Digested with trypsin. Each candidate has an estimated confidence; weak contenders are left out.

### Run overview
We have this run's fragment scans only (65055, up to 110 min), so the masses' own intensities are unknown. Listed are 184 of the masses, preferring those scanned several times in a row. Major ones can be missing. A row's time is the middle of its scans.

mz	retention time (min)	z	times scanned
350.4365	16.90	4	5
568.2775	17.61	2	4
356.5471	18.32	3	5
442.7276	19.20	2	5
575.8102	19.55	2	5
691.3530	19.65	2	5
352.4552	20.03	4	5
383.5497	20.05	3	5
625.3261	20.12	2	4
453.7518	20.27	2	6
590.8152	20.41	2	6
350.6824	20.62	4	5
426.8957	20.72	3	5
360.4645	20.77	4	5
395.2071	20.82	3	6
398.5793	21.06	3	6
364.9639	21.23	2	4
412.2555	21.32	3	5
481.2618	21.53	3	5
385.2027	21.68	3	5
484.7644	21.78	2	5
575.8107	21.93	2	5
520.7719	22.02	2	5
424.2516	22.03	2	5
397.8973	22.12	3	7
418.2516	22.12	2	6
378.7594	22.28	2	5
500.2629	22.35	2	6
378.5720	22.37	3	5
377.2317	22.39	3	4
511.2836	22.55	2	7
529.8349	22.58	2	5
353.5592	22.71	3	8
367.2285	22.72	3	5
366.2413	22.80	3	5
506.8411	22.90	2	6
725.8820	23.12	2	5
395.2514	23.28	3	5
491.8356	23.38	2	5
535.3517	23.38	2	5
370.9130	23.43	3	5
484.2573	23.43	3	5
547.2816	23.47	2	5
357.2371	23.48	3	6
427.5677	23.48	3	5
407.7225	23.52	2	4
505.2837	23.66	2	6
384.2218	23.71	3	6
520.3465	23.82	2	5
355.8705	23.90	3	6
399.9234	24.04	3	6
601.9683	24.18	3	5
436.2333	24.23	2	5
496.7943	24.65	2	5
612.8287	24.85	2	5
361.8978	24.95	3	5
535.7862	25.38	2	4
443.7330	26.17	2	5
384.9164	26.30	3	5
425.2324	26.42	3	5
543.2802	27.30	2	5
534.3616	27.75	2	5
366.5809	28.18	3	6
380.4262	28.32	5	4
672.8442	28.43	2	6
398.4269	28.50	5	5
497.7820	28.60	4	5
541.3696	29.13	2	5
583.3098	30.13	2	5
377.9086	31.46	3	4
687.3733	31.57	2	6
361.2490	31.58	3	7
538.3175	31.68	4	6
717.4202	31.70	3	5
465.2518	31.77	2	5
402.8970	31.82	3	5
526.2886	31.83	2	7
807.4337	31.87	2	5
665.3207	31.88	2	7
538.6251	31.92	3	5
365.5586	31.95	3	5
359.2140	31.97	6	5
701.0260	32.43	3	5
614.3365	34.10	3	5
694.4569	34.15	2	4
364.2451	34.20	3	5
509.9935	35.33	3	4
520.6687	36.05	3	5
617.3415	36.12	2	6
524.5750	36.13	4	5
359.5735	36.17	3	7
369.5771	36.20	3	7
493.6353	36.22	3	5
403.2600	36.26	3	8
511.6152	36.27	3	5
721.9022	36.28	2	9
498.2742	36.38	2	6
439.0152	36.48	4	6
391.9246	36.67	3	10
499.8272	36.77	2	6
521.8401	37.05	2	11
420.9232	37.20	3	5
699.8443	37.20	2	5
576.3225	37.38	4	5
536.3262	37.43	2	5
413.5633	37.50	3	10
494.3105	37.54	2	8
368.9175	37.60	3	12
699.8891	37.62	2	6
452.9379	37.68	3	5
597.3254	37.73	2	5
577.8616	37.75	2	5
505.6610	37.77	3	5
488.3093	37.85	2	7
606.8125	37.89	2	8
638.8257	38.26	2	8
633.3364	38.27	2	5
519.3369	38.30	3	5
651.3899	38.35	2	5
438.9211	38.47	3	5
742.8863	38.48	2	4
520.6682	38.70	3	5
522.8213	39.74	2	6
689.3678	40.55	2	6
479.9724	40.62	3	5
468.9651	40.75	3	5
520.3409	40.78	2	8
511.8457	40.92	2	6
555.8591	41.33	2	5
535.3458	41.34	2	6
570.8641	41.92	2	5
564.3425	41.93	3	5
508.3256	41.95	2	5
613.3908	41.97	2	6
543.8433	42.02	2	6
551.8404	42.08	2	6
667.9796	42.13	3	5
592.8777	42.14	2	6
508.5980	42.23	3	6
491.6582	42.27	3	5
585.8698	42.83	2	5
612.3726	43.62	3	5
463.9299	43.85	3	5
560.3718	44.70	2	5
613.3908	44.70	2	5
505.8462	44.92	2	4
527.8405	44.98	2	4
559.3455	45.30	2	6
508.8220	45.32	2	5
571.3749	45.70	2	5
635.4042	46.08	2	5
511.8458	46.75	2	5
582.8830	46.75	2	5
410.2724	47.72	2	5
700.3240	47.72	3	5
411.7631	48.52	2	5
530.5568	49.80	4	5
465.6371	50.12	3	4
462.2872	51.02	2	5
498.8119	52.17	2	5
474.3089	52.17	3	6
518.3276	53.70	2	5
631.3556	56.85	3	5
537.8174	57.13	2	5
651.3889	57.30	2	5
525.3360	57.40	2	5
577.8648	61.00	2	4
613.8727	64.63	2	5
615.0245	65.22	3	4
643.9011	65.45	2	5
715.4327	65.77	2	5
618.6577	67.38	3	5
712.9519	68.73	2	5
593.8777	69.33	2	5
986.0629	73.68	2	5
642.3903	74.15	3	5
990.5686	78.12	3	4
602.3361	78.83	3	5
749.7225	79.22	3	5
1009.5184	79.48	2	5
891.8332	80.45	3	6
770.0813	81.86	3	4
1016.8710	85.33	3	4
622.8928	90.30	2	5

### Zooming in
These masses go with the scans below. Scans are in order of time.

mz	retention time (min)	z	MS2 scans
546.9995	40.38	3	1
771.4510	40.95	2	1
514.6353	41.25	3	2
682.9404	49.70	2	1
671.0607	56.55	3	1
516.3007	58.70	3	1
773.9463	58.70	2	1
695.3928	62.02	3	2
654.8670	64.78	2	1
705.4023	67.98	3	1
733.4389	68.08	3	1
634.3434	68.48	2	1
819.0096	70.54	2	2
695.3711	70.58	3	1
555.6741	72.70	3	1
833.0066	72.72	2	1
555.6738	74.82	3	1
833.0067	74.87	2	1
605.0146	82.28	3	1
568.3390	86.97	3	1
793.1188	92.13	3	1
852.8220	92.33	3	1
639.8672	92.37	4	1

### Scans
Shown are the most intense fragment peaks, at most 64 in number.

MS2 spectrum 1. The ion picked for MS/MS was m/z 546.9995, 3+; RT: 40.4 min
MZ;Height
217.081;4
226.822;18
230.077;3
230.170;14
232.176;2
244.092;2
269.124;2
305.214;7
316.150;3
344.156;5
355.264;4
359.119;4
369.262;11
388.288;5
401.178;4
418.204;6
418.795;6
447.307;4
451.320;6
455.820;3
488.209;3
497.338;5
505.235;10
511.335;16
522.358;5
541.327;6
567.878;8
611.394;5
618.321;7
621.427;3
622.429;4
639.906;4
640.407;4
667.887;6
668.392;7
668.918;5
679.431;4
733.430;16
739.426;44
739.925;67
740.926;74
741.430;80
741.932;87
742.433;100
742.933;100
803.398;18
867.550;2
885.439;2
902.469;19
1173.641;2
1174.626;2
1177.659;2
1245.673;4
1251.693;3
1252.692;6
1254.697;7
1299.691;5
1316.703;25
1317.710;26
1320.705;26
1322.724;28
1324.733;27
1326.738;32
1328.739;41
Annotation:
305.214	cleaved tag
344.156	y3-NH3
369.262	b1++
401.178	y4-NH3
418.204	y4
418.795	b2++
447.307	b3++
488.209	y5-NH3
505.235	y5
511.335	b4++
541.327	precursor-NH3+++
567.878	b5++
611.394	b6++
618.321	y6
639.906	b7++
640.407	b7++ isotope
803.398	y8
885.439	y9-NH3
902.469	y9
Hits:
#1 (tmtpro)-K(tmtpro)VGQLSGGER	90%

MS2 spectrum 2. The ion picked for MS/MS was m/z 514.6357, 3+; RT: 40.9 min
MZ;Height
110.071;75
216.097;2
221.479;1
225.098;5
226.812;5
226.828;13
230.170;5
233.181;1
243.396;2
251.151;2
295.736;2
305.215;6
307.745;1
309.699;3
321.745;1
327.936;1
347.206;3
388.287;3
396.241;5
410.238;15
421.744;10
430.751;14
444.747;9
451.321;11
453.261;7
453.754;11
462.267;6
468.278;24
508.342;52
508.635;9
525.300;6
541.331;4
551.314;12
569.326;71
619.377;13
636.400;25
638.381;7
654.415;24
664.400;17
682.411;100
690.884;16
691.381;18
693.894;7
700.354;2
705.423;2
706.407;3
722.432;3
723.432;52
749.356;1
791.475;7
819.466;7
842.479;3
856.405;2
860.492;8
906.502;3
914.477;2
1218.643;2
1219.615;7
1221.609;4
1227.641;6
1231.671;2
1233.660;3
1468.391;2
Annotation:
110.071	H immonium
216.097	int. SQ
225.098	int. HS
251.151	int. LH
305.215	cleaved tag
410.238	b4++
421.744	y5-H2O++
430.751	y5++
444.747	b5-H2O++
451.321	y1
453.754	b5++
468.278	b1
508.342	y2
508.635	precursor-H2O+++
541.331	a2
551.314	b2-H2O
569.326	b2
619.377	y3-NH3
636.400	y3
654.415	a3
664.400	b3-H2O
682.411	b3
705.423	y4-H2O
706.407	y4-NH3
723.432	y4
791.475	a4
819.466	b4
842.479	y5-H2O
860.492	y5
906.502	b5
Hits:
#1 (tmtpro)-YTLHSQGK(tmtpro)	99%

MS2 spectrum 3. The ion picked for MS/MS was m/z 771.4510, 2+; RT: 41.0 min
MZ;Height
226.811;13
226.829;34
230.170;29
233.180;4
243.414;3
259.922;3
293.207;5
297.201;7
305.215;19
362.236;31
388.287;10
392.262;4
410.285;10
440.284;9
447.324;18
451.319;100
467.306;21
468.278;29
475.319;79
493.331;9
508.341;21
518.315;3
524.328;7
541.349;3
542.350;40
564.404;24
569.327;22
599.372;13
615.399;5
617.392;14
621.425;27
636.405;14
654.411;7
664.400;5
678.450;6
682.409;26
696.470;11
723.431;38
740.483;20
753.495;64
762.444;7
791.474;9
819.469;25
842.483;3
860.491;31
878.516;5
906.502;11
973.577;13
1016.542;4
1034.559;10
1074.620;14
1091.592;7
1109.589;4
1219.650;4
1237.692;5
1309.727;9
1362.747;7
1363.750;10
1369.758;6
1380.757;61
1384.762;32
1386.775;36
Same neutral mass as scan 2, in a different charge state and at about the same time. Shared peaks include that scan's b3, b4, b5, y1, y2, y3, y4 and y5.
Annotation:
305.215	cleaved tag
440.284	a1
451.319	y1
468.278	b1
508.341	y2
569.327	b2
636.405	y3
654.411	a3
664.400	b3-H2O
682.409	b3
723.431	y4
762.444	precursor-H2O++
791.474	a4
819.469	b4
842.483	y5-H2O
860.491	y5
906.502	b5
973.577	y6
1016.542	b6-H2O
1034.559	b6
1074.620	y7
1091.592	b7
Hits:
#1 (tmtpro)-YTLHSQGK(tmtpro)	99%

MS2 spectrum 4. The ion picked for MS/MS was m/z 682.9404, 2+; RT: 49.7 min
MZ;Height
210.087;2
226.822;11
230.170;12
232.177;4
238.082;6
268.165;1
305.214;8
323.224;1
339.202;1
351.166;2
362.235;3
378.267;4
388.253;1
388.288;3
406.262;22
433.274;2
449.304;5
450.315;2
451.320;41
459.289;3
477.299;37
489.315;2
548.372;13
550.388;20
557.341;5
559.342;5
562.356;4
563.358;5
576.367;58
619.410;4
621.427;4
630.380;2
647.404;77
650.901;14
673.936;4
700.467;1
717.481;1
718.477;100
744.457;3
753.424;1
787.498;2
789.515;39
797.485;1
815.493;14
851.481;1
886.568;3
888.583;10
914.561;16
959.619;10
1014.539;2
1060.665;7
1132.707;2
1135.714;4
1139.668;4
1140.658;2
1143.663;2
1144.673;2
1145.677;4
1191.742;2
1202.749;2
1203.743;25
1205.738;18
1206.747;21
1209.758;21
Annotation:
268.165	int. VAP
305.214	cleaved tag
339.202	int. AVAP
378.267	a1
406.262	b1
449.304	a2
451.320	y1
459.289	b2-H2O
477.299	b2
548.372	a3
550.388	y2
576.367	b3
619.410	a4
621.427	y3
647.404	b4
673.936	precursor-H2O++
700.467	y4-H2O
718.477	y4
744.457	b5
787.498	a6
789.515	y5
797.485	b6-H2O
815.493	b6
886.568	a7
888.583	y6
914.561	b7
959.619	y7
Hits:
#1 (tmtpro)-TAVAPAVK(tmtpro)	99%

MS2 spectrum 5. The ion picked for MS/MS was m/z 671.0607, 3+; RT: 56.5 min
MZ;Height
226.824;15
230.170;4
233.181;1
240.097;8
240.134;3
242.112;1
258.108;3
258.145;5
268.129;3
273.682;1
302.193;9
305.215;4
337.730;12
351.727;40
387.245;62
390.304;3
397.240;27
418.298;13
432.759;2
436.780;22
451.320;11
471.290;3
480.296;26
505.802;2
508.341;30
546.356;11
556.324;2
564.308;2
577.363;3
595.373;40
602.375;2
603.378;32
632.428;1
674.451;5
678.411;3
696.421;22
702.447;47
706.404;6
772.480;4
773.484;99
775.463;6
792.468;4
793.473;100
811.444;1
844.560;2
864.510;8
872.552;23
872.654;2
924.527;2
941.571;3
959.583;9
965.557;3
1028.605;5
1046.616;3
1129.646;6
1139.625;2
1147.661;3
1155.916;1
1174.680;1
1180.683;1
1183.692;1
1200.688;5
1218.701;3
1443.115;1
Annotation:
240.134	int. AVS-H2O
258.145	int. AVS
305.215	cleaved tag
390.304	a1
397.240	y5++
418.298	b1
432.759	y6++
451.320	y1
508.341	y2
546.356	b2
577.363	y3-H2O
595.373	y3
603.378	b3
674.451	a4
678.411	y4-H2O
696.421	y4
702.447	b4
773.484	b5
775.463	y5-H2O
793.473	y5
844.560	a6
864.510	y6
872.552	b6
941.571	b7-H2O
959.583	b7
965.557	y7
1028.605	b8-H2O
1046.616	b8
1129.646	b9-H2O
1139.625	y9
1147.661	b9
1200.688	b10-H2O
1218.701	b10
Hits:
#1 (tmtpro)-IQGVAVSSTAPTSGK(tmtpro)	99%

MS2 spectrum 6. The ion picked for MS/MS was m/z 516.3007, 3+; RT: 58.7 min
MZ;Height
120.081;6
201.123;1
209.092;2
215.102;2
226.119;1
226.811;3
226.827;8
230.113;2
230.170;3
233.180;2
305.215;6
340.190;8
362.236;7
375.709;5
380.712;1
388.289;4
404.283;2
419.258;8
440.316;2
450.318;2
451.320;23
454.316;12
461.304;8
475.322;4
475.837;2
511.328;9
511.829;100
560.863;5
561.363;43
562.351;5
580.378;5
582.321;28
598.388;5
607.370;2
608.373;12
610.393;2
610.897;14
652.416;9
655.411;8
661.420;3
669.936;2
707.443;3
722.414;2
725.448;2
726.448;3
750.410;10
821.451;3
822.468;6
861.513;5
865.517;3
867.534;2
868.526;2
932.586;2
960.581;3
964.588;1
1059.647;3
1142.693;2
Annotation:
120.081	F immonium
305.215	cleaved tag
419.258	b1
451.320	y1
580.378	y2-H2O
582.321	b2
598.388	y2
655.411	y3
722.414	a4
726.448	y4
750.410	b4
821.451	b5
868.526	y6
Hits:
#1 (tmtpro)-NYPAAAGFK(tmtpro)	99%

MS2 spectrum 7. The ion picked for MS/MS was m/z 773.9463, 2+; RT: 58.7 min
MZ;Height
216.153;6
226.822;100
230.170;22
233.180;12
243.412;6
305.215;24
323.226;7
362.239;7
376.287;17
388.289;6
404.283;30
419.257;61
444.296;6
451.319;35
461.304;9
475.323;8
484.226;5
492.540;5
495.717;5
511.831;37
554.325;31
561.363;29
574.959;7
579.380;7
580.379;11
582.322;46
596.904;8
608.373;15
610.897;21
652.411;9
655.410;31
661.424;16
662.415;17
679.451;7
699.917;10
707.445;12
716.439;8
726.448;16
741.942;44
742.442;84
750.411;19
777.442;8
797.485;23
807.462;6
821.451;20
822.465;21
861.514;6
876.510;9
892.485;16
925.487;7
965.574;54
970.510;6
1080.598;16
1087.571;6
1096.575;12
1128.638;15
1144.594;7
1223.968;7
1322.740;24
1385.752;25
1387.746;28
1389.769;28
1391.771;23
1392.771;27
The same neutral mass as scan 6, in a different charge state and at about the same time. Recurring here: scan 6's b1, b2, b4, b5, y1, y3 and y4.
Annotation:
305.215	cleaved tag
419.257	b1
451.319	y1
554.325	a2
580.379	y2-H2O
582.322	b2
655.410	y3
726.448	y4
750.411	b4
797.485	y5
821.451	b5
892.485	b6
965.574	y7
1096.575	b8
1128.638	y8
Hits:
#1 (tmtpro)-NYPAAAGFK(tmtpro)	99%

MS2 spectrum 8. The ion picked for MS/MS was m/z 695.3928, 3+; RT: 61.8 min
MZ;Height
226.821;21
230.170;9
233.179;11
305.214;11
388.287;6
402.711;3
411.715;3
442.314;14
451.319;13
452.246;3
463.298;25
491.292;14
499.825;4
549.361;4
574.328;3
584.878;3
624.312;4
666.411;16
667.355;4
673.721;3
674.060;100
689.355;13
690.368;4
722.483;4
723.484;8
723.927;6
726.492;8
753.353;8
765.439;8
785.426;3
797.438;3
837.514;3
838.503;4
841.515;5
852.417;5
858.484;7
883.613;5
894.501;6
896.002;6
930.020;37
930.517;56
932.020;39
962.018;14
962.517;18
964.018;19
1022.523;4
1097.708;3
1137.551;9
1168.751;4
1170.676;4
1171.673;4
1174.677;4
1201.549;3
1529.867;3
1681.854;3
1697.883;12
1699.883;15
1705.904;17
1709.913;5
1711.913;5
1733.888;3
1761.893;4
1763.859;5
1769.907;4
Annotation:
305.214	cleaved tag
442.314	y2++
451.319	y1
463.298	a1
491.292	b1
499.825	y3++
549.361	y4++
574.328	b2-CH4SO
584.878	y5++
666.411	y6++
674.060	precursor-CH4SO+++
689.355	b3-CH4SO
723.927	y7++
753.353	b3
765.439	y8-CH4SO++
797.438	y8++
852.417	b4-CH4SO
883.613	y2
1022.523	b6-CH4SO
1097.708	y4
1137.551	b7-CH4SO
1168.751	y5
1201.549	b7
1529.867	y8-CH4SO
Hits:
#1 (tmtpro)-WM(ox)DYAVDK(tmtpro)K(tmtpro)	99%

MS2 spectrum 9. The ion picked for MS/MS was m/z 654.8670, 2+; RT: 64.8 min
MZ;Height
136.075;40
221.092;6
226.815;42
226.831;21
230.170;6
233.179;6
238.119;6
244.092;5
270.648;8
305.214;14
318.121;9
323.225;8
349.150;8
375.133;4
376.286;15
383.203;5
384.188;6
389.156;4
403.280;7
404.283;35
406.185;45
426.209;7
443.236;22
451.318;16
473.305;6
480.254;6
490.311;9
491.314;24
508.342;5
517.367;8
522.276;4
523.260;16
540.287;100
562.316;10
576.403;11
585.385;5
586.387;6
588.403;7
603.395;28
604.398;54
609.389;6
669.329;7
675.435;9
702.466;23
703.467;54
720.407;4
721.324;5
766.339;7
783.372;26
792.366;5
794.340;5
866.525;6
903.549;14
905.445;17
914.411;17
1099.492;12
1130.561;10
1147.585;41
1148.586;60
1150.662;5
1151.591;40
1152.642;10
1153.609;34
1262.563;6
Annotation:
305.214	cleaved tag
318.121	y2-NH3
376.286	a1
389.156	y3-NH3
404.283	b1
406.185	y3
517.367	b2
588.403	b3
675.435	b4
721.324	y6
792.366	y7
903.549	b6
905.445	y8
Hits:
#1 (tmtpro)-VLASLDAC(cam)R	99%
Likely co-fragmented peptide: (tmtpro)-VSLVYGQMNEPPGNR, charge 3, m/z 655.68; its peaks: y4 443.236, b2 491.314, y5 540.287, b3 604.398, y6 669.329, b4 703.467, y7 783.372, b5 866.525, y8 914.411, y10 1099.492, y11 1262.563

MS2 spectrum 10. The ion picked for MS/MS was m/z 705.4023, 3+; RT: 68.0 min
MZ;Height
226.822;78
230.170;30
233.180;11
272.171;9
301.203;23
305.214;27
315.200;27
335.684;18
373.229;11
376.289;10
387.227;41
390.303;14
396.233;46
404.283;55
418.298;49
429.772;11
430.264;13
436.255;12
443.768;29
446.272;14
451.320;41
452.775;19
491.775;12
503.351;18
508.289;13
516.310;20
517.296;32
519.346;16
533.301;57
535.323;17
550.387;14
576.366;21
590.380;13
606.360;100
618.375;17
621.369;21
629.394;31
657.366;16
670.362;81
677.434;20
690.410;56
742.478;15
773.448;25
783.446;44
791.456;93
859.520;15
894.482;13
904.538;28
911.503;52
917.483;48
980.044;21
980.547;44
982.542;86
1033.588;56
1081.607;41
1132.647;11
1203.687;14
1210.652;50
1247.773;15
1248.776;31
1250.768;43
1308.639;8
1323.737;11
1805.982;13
Annotation:
305.214	cleaved tag
335.684	y6++
390.303	a1
418.298	b1
446.272	y4
491.775	y9++
519.346	b2
533.301	y5
576.366	b3
670.362	y6
690.410	b4
773.448	b5-H2O
783.446	y7
791.456	b5
894.482	y8-NH3
904.538	b6
911.503	y8
982.542	y9
1033.588	b7
1081.607	y10
1132.647	b8
1203.687	b9
1210.652	y11
1323.737	y12
Hits:
#1 (tmtpro)-LTGNTLEVAQLHSTLGR	99%

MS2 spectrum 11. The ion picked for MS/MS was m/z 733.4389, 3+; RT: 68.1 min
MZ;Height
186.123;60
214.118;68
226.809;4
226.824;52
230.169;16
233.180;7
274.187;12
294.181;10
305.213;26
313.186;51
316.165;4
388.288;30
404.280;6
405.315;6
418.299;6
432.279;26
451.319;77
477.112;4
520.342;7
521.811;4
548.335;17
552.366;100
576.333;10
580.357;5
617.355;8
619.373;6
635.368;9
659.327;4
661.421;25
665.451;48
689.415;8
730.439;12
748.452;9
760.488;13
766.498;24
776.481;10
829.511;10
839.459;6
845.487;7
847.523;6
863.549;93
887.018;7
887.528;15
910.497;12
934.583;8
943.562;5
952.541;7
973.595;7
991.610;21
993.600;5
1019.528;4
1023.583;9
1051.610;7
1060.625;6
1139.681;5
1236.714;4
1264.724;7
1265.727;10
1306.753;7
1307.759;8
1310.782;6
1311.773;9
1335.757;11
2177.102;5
Annotation:
186.123	a2
214.118	b2
305.213	cleaved tag
313.186	b3
432.279	y5++
451.319	y1
520.342	int. K(tmtpro)S
521.811	b7-H2O++
548.335	int. DK(tmtpro)
552.366	y2
617.355	int. DK(tmtpro)S-H2O
635.368	int. DK(tmtpro)S
661.421	int. LDK(tmtpro)
665.451	y3
748.452	int. LDK(tmtpro)S
760.488	int. VLDK(tmtpro)
766.498	y4
829.511	y10++
863.549	y5
887.018	y11++
934.583	y6
943.562	y12++
973.595	b6
991.610	y7
1060.625	b7
1264.724	b9
1265.727	b9 isotope
1307.759	a10
1335.757	b10
Hits:
#1 NVVLDK(tmtpro)SFGAPTITK(tmtpro)	99%

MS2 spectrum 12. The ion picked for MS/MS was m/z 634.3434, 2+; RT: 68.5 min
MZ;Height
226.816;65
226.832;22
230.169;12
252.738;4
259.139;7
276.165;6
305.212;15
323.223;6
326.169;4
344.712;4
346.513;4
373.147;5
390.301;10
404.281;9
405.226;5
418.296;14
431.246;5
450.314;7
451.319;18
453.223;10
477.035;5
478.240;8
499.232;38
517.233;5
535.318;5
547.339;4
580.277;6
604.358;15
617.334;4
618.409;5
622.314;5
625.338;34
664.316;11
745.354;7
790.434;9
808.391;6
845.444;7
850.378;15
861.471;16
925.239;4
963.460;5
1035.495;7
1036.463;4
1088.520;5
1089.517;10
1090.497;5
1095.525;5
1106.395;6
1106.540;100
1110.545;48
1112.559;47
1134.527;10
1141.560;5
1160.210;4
Annotation:
259.139	y2-NH3
276.165	y2
305.212	cleaved tag
373.147	int. GEW
390.301	a1
418.296	b1
478.240	y4
604.358	b3
625.338	precursor-H2O++
664.316	y5
790.434	b4
850.378	y7
861.471	b5
Hits:
#1 (tmtpro)-LGEWAMTR	99%

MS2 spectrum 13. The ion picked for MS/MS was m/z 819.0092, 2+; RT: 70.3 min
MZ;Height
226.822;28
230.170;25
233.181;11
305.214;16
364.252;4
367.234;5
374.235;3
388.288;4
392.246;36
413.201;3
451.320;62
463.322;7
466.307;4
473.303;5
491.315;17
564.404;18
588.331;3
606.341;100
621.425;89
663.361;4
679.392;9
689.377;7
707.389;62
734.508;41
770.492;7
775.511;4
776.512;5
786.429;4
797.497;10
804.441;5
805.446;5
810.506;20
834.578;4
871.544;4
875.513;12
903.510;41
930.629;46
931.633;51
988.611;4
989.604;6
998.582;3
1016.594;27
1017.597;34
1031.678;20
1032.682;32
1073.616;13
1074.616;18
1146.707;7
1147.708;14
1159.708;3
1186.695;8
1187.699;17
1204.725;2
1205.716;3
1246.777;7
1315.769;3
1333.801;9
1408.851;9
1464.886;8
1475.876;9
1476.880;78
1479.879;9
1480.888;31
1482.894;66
Annotation:
305.214	cleaved tag
364.252	a1
367.234	int. PVIG
392.246	b1
413.201	int. VDTP
451.320	y1
463.322	a2
473.303	b2-H2O
491.315	b2
564.404	y2
588.331	b3-H2O
606.341	b3
621.425	y3
679.392	a4
689.377	b4-H2O
707.389	b4
734.508	y4
786.429	b5-H2O
804.441	b5
805.446	b5 isotope
875.513	a6
903.510	b6
930.629	y6
931.633	y6 isotope
998.582	b7-H2O
1016.594	b7
1017.597	b7 isotope
1031.678	y7
1073.616	b8
1146.707	y8
1186.695	b9
Hits:
#1 (tmtpro)-SVDTPVIGLK(tmtpro)	99%

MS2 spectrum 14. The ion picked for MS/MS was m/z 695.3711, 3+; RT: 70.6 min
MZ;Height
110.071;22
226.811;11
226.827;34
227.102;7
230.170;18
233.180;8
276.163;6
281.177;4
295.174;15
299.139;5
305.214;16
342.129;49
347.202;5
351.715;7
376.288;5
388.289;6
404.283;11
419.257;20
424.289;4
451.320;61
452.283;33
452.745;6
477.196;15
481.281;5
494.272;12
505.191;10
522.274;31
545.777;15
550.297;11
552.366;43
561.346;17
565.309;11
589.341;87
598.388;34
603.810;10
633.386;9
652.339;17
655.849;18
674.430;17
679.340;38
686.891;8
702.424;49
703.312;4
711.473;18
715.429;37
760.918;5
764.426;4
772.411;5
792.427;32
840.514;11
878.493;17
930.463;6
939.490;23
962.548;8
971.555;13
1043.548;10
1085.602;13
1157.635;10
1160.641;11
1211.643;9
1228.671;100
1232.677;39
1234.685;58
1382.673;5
Annotation:
110.071	H immonium
295.174	b2++
305.214	cleaved tag
342.129	int. PED
351.715	b3++
424.289	a1
451.320	y1
452.283	b1
505.191	int. PEDY
522.274	b6++
552.366	y2
561.346	a2
589.341	b2
603.810	b7++
674.430	a3
702.424	b3
715.429	y3
878.493	y4
1043.548	b6
1382.673	y8
Hits:
#1 (tmtpro)-FHIPEDYYYTK(tmtpro)	99%

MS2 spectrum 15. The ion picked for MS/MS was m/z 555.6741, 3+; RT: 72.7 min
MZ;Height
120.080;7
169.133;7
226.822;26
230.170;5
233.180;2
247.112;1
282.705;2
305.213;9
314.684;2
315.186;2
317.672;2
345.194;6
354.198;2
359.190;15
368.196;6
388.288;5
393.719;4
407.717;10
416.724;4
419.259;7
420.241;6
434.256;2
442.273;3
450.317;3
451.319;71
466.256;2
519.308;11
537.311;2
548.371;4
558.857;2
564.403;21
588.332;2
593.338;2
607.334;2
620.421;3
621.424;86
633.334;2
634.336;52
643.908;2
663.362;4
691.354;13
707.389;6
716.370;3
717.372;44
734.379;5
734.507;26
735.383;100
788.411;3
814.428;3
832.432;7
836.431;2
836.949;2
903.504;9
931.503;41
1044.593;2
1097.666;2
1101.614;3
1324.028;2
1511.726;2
Against scan 13, this peptide measures about 28.00 Da heavier. The peaks in common include scan 13's y1, y2, y3 and y4. Shifted by that mass: that scan's b1 to 420.241, b2 to 519.308, b3 to 634.336, b4 to 735.383, b5 to 832.432.
Annotation:
282.705	y2++
305.213	cleaved tag
420.241	b1
451.319	y1
519.308	b2
564.403	y2
621.424	y3
634.336	b3
707.389	a4
717.372	b4-H2O
734.507	y4
735.383	b4
814.428	b5-H2O
832.432	b5
903.504	a6
931.503	b6
1044.593	b7
1101.614	b8
Hits:
#1 (tmtpro)-S(fo)VDTPVIGLK(tmtpro)	90%

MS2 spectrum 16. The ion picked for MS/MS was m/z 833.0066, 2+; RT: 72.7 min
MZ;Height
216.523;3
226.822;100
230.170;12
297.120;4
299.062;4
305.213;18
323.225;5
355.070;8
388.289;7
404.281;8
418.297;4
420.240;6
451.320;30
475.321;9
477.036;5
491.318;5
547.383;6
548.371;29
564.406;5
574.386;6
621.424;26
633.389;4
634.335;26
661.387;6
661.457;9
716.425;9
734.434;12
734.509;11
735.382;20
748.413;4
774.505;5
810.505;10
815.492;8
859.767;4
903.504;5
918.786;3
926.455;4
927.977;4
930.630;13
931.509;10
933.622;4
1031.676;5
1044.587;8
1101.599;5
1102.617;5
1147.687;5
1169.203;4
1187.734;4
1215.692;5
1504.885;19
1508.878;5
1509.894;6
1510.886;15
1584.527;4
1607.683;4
Same neutral mass as scan 15, at another charge and at about the same time. Recurring here: that scan's b4, b6, b7, b8, y1, y2, y3 and y4.
Annotation:
305.213	cleaved tag
420.240	b1
451.320	y1
491.318	a2
564.406	y2
621.424	y3
634.335	b3
734.509	y4
735.382	b4
903.504	a6
930.630	y6
931.509	b6
1031.676	y7
1044.587	b7
1101.599	b8
Hits:
#1 (tmtpro)-S(fo)VDTPVIGLK(tmtpro)	90%

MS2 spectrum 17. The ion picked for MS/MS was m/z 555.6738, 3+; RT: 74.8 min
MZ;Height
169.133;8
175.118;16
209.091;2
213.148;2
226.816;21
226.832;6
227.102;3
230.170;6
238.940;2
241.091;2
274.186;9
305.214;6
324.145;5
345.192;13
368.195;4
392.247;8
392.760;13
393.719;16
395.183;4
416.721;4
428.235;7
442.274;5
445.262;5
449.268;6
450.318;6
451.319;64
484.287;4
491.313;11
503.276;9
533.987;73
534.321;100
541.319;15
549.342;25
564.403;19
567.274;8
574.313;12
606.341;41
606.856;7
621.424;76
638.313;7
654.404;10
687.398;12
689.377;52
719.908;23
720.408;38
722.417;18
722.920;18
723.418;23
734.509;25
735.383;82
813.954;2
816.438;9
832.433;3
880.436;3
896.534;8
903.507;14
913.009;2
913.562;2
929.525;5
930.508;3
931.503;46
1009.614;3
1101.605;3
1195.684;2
Same precursor as scan 15, but 2 min later. A modification may sit on another residue here, which would move the fragments between the two sites. Shared peaks include scan 15's b4, b5, b6, b8, y1, y2, y3 and y4.
Annotation:
305.214	cleaved tag
392.247	b1
451.319	y1
491.313	b2
564.403	y2
606.341	b3
621.424	y3
734.509	y4
735.383	b4
832.433	b5
903.507	a6
931.503	b6
1101.605	b8
Hits:
#1 (tmtpro)-SVDT(fo)PVIGLK(tmtpro)	90%

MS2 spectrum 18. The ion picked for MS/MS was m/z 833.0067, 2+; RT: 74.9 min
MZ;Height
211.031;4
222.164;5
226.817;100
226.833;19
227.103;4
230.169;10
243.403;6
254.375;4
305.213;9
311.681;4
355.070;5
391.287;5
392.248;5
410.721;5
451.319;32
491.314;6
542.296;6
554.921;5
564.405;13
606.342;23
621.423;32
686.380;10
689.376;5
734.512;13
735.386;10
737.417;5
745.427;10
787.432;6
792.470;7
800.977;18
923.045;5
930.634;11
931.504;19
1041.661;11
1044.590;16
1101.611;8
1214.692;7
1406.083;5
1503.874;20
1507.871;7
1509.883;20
Same precursor as scan 16, but 2 min later. A modification may sit on another residue here, which would move the fragments between the two sites. Shared peaks include that scan's b6, b7, b8, y1, y2, y3, y4 and y6.
Annotation:
305.213	cleaved tag
392.248	b1
451.319	y1
491.314	b2
564.405	y2
606.342	b3
621.423	y3
734.512	y4
735.386	b4
930.634	y6
931.504	b6
1041.661	y7-H2O
1044.590	b7
1101.611	b8
1214.692	b9
Hits:
#1 (tmtpro)-SVDT(fo)PVIGLK(tmtpro)	90%

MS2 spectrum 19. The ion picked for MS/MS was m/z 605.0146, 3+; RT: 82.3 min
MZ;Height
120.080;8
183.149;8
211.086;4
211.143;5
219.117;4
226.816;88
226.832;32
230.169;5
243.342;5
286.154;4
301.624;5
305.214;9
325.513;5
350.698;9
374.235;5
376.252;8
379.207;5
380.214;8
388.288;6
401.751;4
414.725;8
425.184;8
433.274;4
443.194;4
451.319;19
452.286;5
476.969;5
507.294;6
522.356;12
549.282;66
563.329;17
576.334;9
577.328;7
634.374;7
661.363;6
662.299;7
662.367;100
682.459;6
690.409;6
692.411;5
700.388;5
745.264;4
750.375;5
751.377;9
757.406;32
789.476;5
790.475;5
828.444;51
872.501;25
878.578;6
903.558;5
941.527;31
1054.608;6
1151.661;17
Annotation:
120.080	F immonium
183.149	int. IP-CO
211.143	int. IP
305.214	cleaved tag
350.698	y5++
379.207	y6++
414.725	y7++
452.286	int. PLLAG
549.282	b2
563.329	y4
576.334	y10++
634.374	a3
662.367	b3
700.388	y5
757.406	y6
828.444	y7
872.501	b5
941.527	y8
1054.608	y9
1151.661	y10
Hits:
#1 (tmtpro)-EDIPLLAGHFLQR	99%

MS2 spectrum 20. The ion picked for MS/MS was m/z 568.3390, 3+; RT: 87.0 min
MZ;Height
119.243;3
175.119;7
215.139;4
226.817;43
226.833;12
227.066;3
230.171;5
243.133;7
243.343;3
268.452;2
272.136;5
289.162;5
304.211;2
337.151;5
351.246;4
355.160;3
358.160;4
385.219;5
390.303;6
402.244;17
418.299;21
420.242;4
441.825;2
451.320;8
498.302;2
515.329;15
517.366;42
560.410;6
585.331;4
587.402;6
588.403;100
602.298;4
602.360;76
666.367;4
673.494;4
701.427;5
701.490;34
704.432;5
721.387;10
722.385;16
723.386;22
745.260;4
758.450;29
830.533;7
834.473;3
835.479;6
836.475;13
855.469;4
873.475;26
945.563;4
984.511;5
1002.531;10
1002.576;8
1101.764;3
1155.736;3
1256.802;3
Annotation:
175.119	y1
215.139	int. LE-CO
243.133	int. LE
272.136	y2-NH3
289.162	y2
358.160	int. LED
385.219	y3-NH3
390.303	a1
402.244	y3
418.299	b1
498.302	y4-NH3
515.329	y4
517.366	b2
560.410	a3
585.331	y5-NH3
588.403	b3
602.360	y5
673.494	a4
701.427	y6
701.490	b4
758.450	y7
830.533	b5
855.469	y8-H2O
873.475	y8
945.563	b6
984.511	y9-H2O
1002.576	b7
Hits:
#1 (tmtpro)-LVALEDGVSLLNR	99%

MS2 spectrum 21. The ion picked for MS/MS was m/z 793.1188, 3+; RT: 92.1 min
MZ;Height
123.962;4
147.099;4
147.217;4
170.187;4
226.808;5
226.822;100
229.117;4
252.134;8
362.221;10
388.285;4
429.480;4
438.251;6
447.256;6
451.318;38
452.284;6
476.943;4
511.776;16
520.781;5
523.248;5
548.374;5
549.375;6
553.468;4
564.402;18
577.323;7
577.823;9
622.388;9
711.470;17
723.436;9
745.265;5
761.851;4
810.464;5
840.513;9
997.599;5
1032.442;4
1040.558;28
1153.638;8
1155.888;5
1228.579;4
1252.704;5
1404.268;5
Annotation:
451.318	y1
452.284	b1
564.402	y2
622.388	b3
711.470	y3
723.436	b4
810.464	b5
840.513	y4
1040.558	b7
1153.638	b8
1252.704	b9
Hits:
#1 (tmtpro)-FGLTSTEIVEGVEFLK(tmtpro)	99%

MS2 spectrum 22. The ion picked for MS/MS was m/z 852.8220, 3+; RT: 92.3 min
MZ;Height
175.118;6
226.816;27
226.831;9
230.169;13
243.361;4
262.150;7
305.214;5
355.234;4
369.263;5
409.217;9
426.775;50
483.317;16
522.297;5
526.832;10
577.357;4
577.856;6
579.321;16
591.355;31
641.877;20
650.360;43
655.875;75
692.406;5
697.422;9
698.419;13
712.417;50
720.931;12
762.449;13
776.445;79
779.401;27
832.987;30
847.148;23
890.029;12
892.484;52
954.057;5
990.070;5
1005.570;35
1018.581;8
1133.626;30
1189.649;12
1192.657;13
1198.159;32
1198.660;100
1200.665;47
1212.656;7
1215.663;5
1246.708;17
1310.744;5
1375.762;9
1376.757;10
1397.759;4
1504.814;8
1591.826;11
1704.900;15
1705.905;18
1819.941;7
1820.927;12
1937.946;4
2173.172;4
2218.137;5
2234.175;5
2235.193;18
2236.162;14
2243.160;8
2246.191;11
Annotation:
175.118	y1
262.150	y2
305.214	cleaved tag
355.234	int. LQI
369.263	b1++
409.217	y3
426.775	b2++
483.317	b3++
522.297	y4
526.832	b4++
579.321	y5
591.355	b5++
650.360	y6
655.875	b6++
712.417	b7++
776.445	b8++
779.401	y7
832.987	b9++
847.148	precursor-NH3+++
892.484	y8
954.057	b11++
1005.570	y9
1133.626	y10
1246.708	y11
1310.744	b6
1375.762	y12
1376.757	y12 isotope
1504.814	y13
1591.826	y14
1704.900	y15
1705.905	y15 isotope
1819.941	y16
Hits:
#1 (tmtpro)-K(tmtpro)DLSEELQILEAGLFSR	99%

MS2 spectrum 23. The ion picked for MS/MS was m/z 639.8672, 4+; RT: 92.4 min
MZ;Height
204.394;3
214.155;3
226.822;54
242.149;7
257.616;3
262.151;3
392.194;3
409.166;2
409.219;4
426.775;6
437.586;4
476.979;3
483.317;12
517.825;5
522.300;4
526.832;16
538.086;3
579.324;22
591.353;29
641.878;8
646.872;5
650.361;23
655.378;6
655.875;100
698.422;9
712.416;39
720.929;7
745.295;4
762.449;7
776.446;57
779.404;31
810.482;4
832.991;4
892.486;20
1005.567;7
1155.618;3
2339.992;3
The same neutral mass as scan 22, at another charge and at about the same time. Shared peaks include that scan's y2, y3, y4, y5, y6, y7, y8 and y9.
Annotation:
214.155	int. LQ-CO
242.149	int. LQ
262.151	y2
392.194	y3-NH3
409.219	y3
426.775	b2++
483.317	b3++
517.825	b4-H2O++
522.300	y4
526.832	b4++
579.324	y5
591.353	b5++
646.872	b6-H2O++
650.361	y6
655.875	b6++
712.416	b7++
776.446	b8++
779.404	y7
832.991	b9++
892.486	y8
1005.567	y9
Hits:
#1 (tmtpro)-K(tmtpro)DLSEELQILEAGLFSR	99%

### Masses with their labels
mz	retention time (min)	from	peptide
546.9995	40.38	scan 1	(tmtpro)-K(tmtpro)VGQLSGGER
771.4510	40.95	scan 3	(tmtpro)-YTLHSQGK(tmtpro)
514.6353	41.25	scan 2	(tmtpro)-YTLHSQGK(tmtpro)
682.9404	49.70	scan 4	(tmtpro)-TAVAPAVK(tmtpro)
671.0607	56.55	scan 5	(tmtpro)-IQGVAVSSTAPTSGK(tmtpro)
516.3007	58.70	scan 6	(tmtpro)-NYPAAAGFK(tmtpro)
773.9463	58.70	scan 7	(tmtpro)-NYPAAAGFK(tmtpro)
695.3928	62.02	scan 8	(tmtpro)-WM(ox)DYAVDK(tmtpro)K(tmtpro)
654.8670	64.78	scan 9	(tmtpro)-VLASLDAC(cam)R
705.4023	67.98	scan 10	(tmtpro)-LTGNTLEVAQLHSTLGR
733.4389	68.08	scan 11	NVVLDK(tmtpro)SFGAPTITK(tmtpro)
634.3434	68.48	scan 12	(tmtpro)-LGEWAMTR
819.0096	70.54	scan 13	(tmtpro)-SVDTPVIGLK(tmtpro)
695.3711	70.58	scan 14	(tmtpro)-FHIPEDYYYTK(tmtpro)
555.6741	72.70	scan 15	(tmtpro)-S(fo)VDTPVIGLK(tmtpro)
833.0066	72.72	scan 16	(tmtpro)-S(fo)VDTPVIGLK(tmtpro)
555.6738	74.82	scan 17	(tmtpro)-SVDT(fo)PVIGLK(tmtpro)
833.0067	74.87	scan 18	(tmtpro)-SVDT(fo)PVIGLK(tmtpro)
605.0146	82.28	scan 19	(tmtpro)-EDIPLLAGHFLQR
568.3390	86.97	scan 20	(tmtpro)-LVALEDGVSLLNR
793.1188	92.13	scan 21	(tmtpro)-FGLTSTEIVEGVEFLK(tmtpro)
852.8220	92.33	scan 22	(tmtpro)-K(tmtpro)DLSEELQILEAGLFSR
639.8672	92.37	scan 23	(tmtpro)-K(tmtpro)DLSEELQILEAGLFSR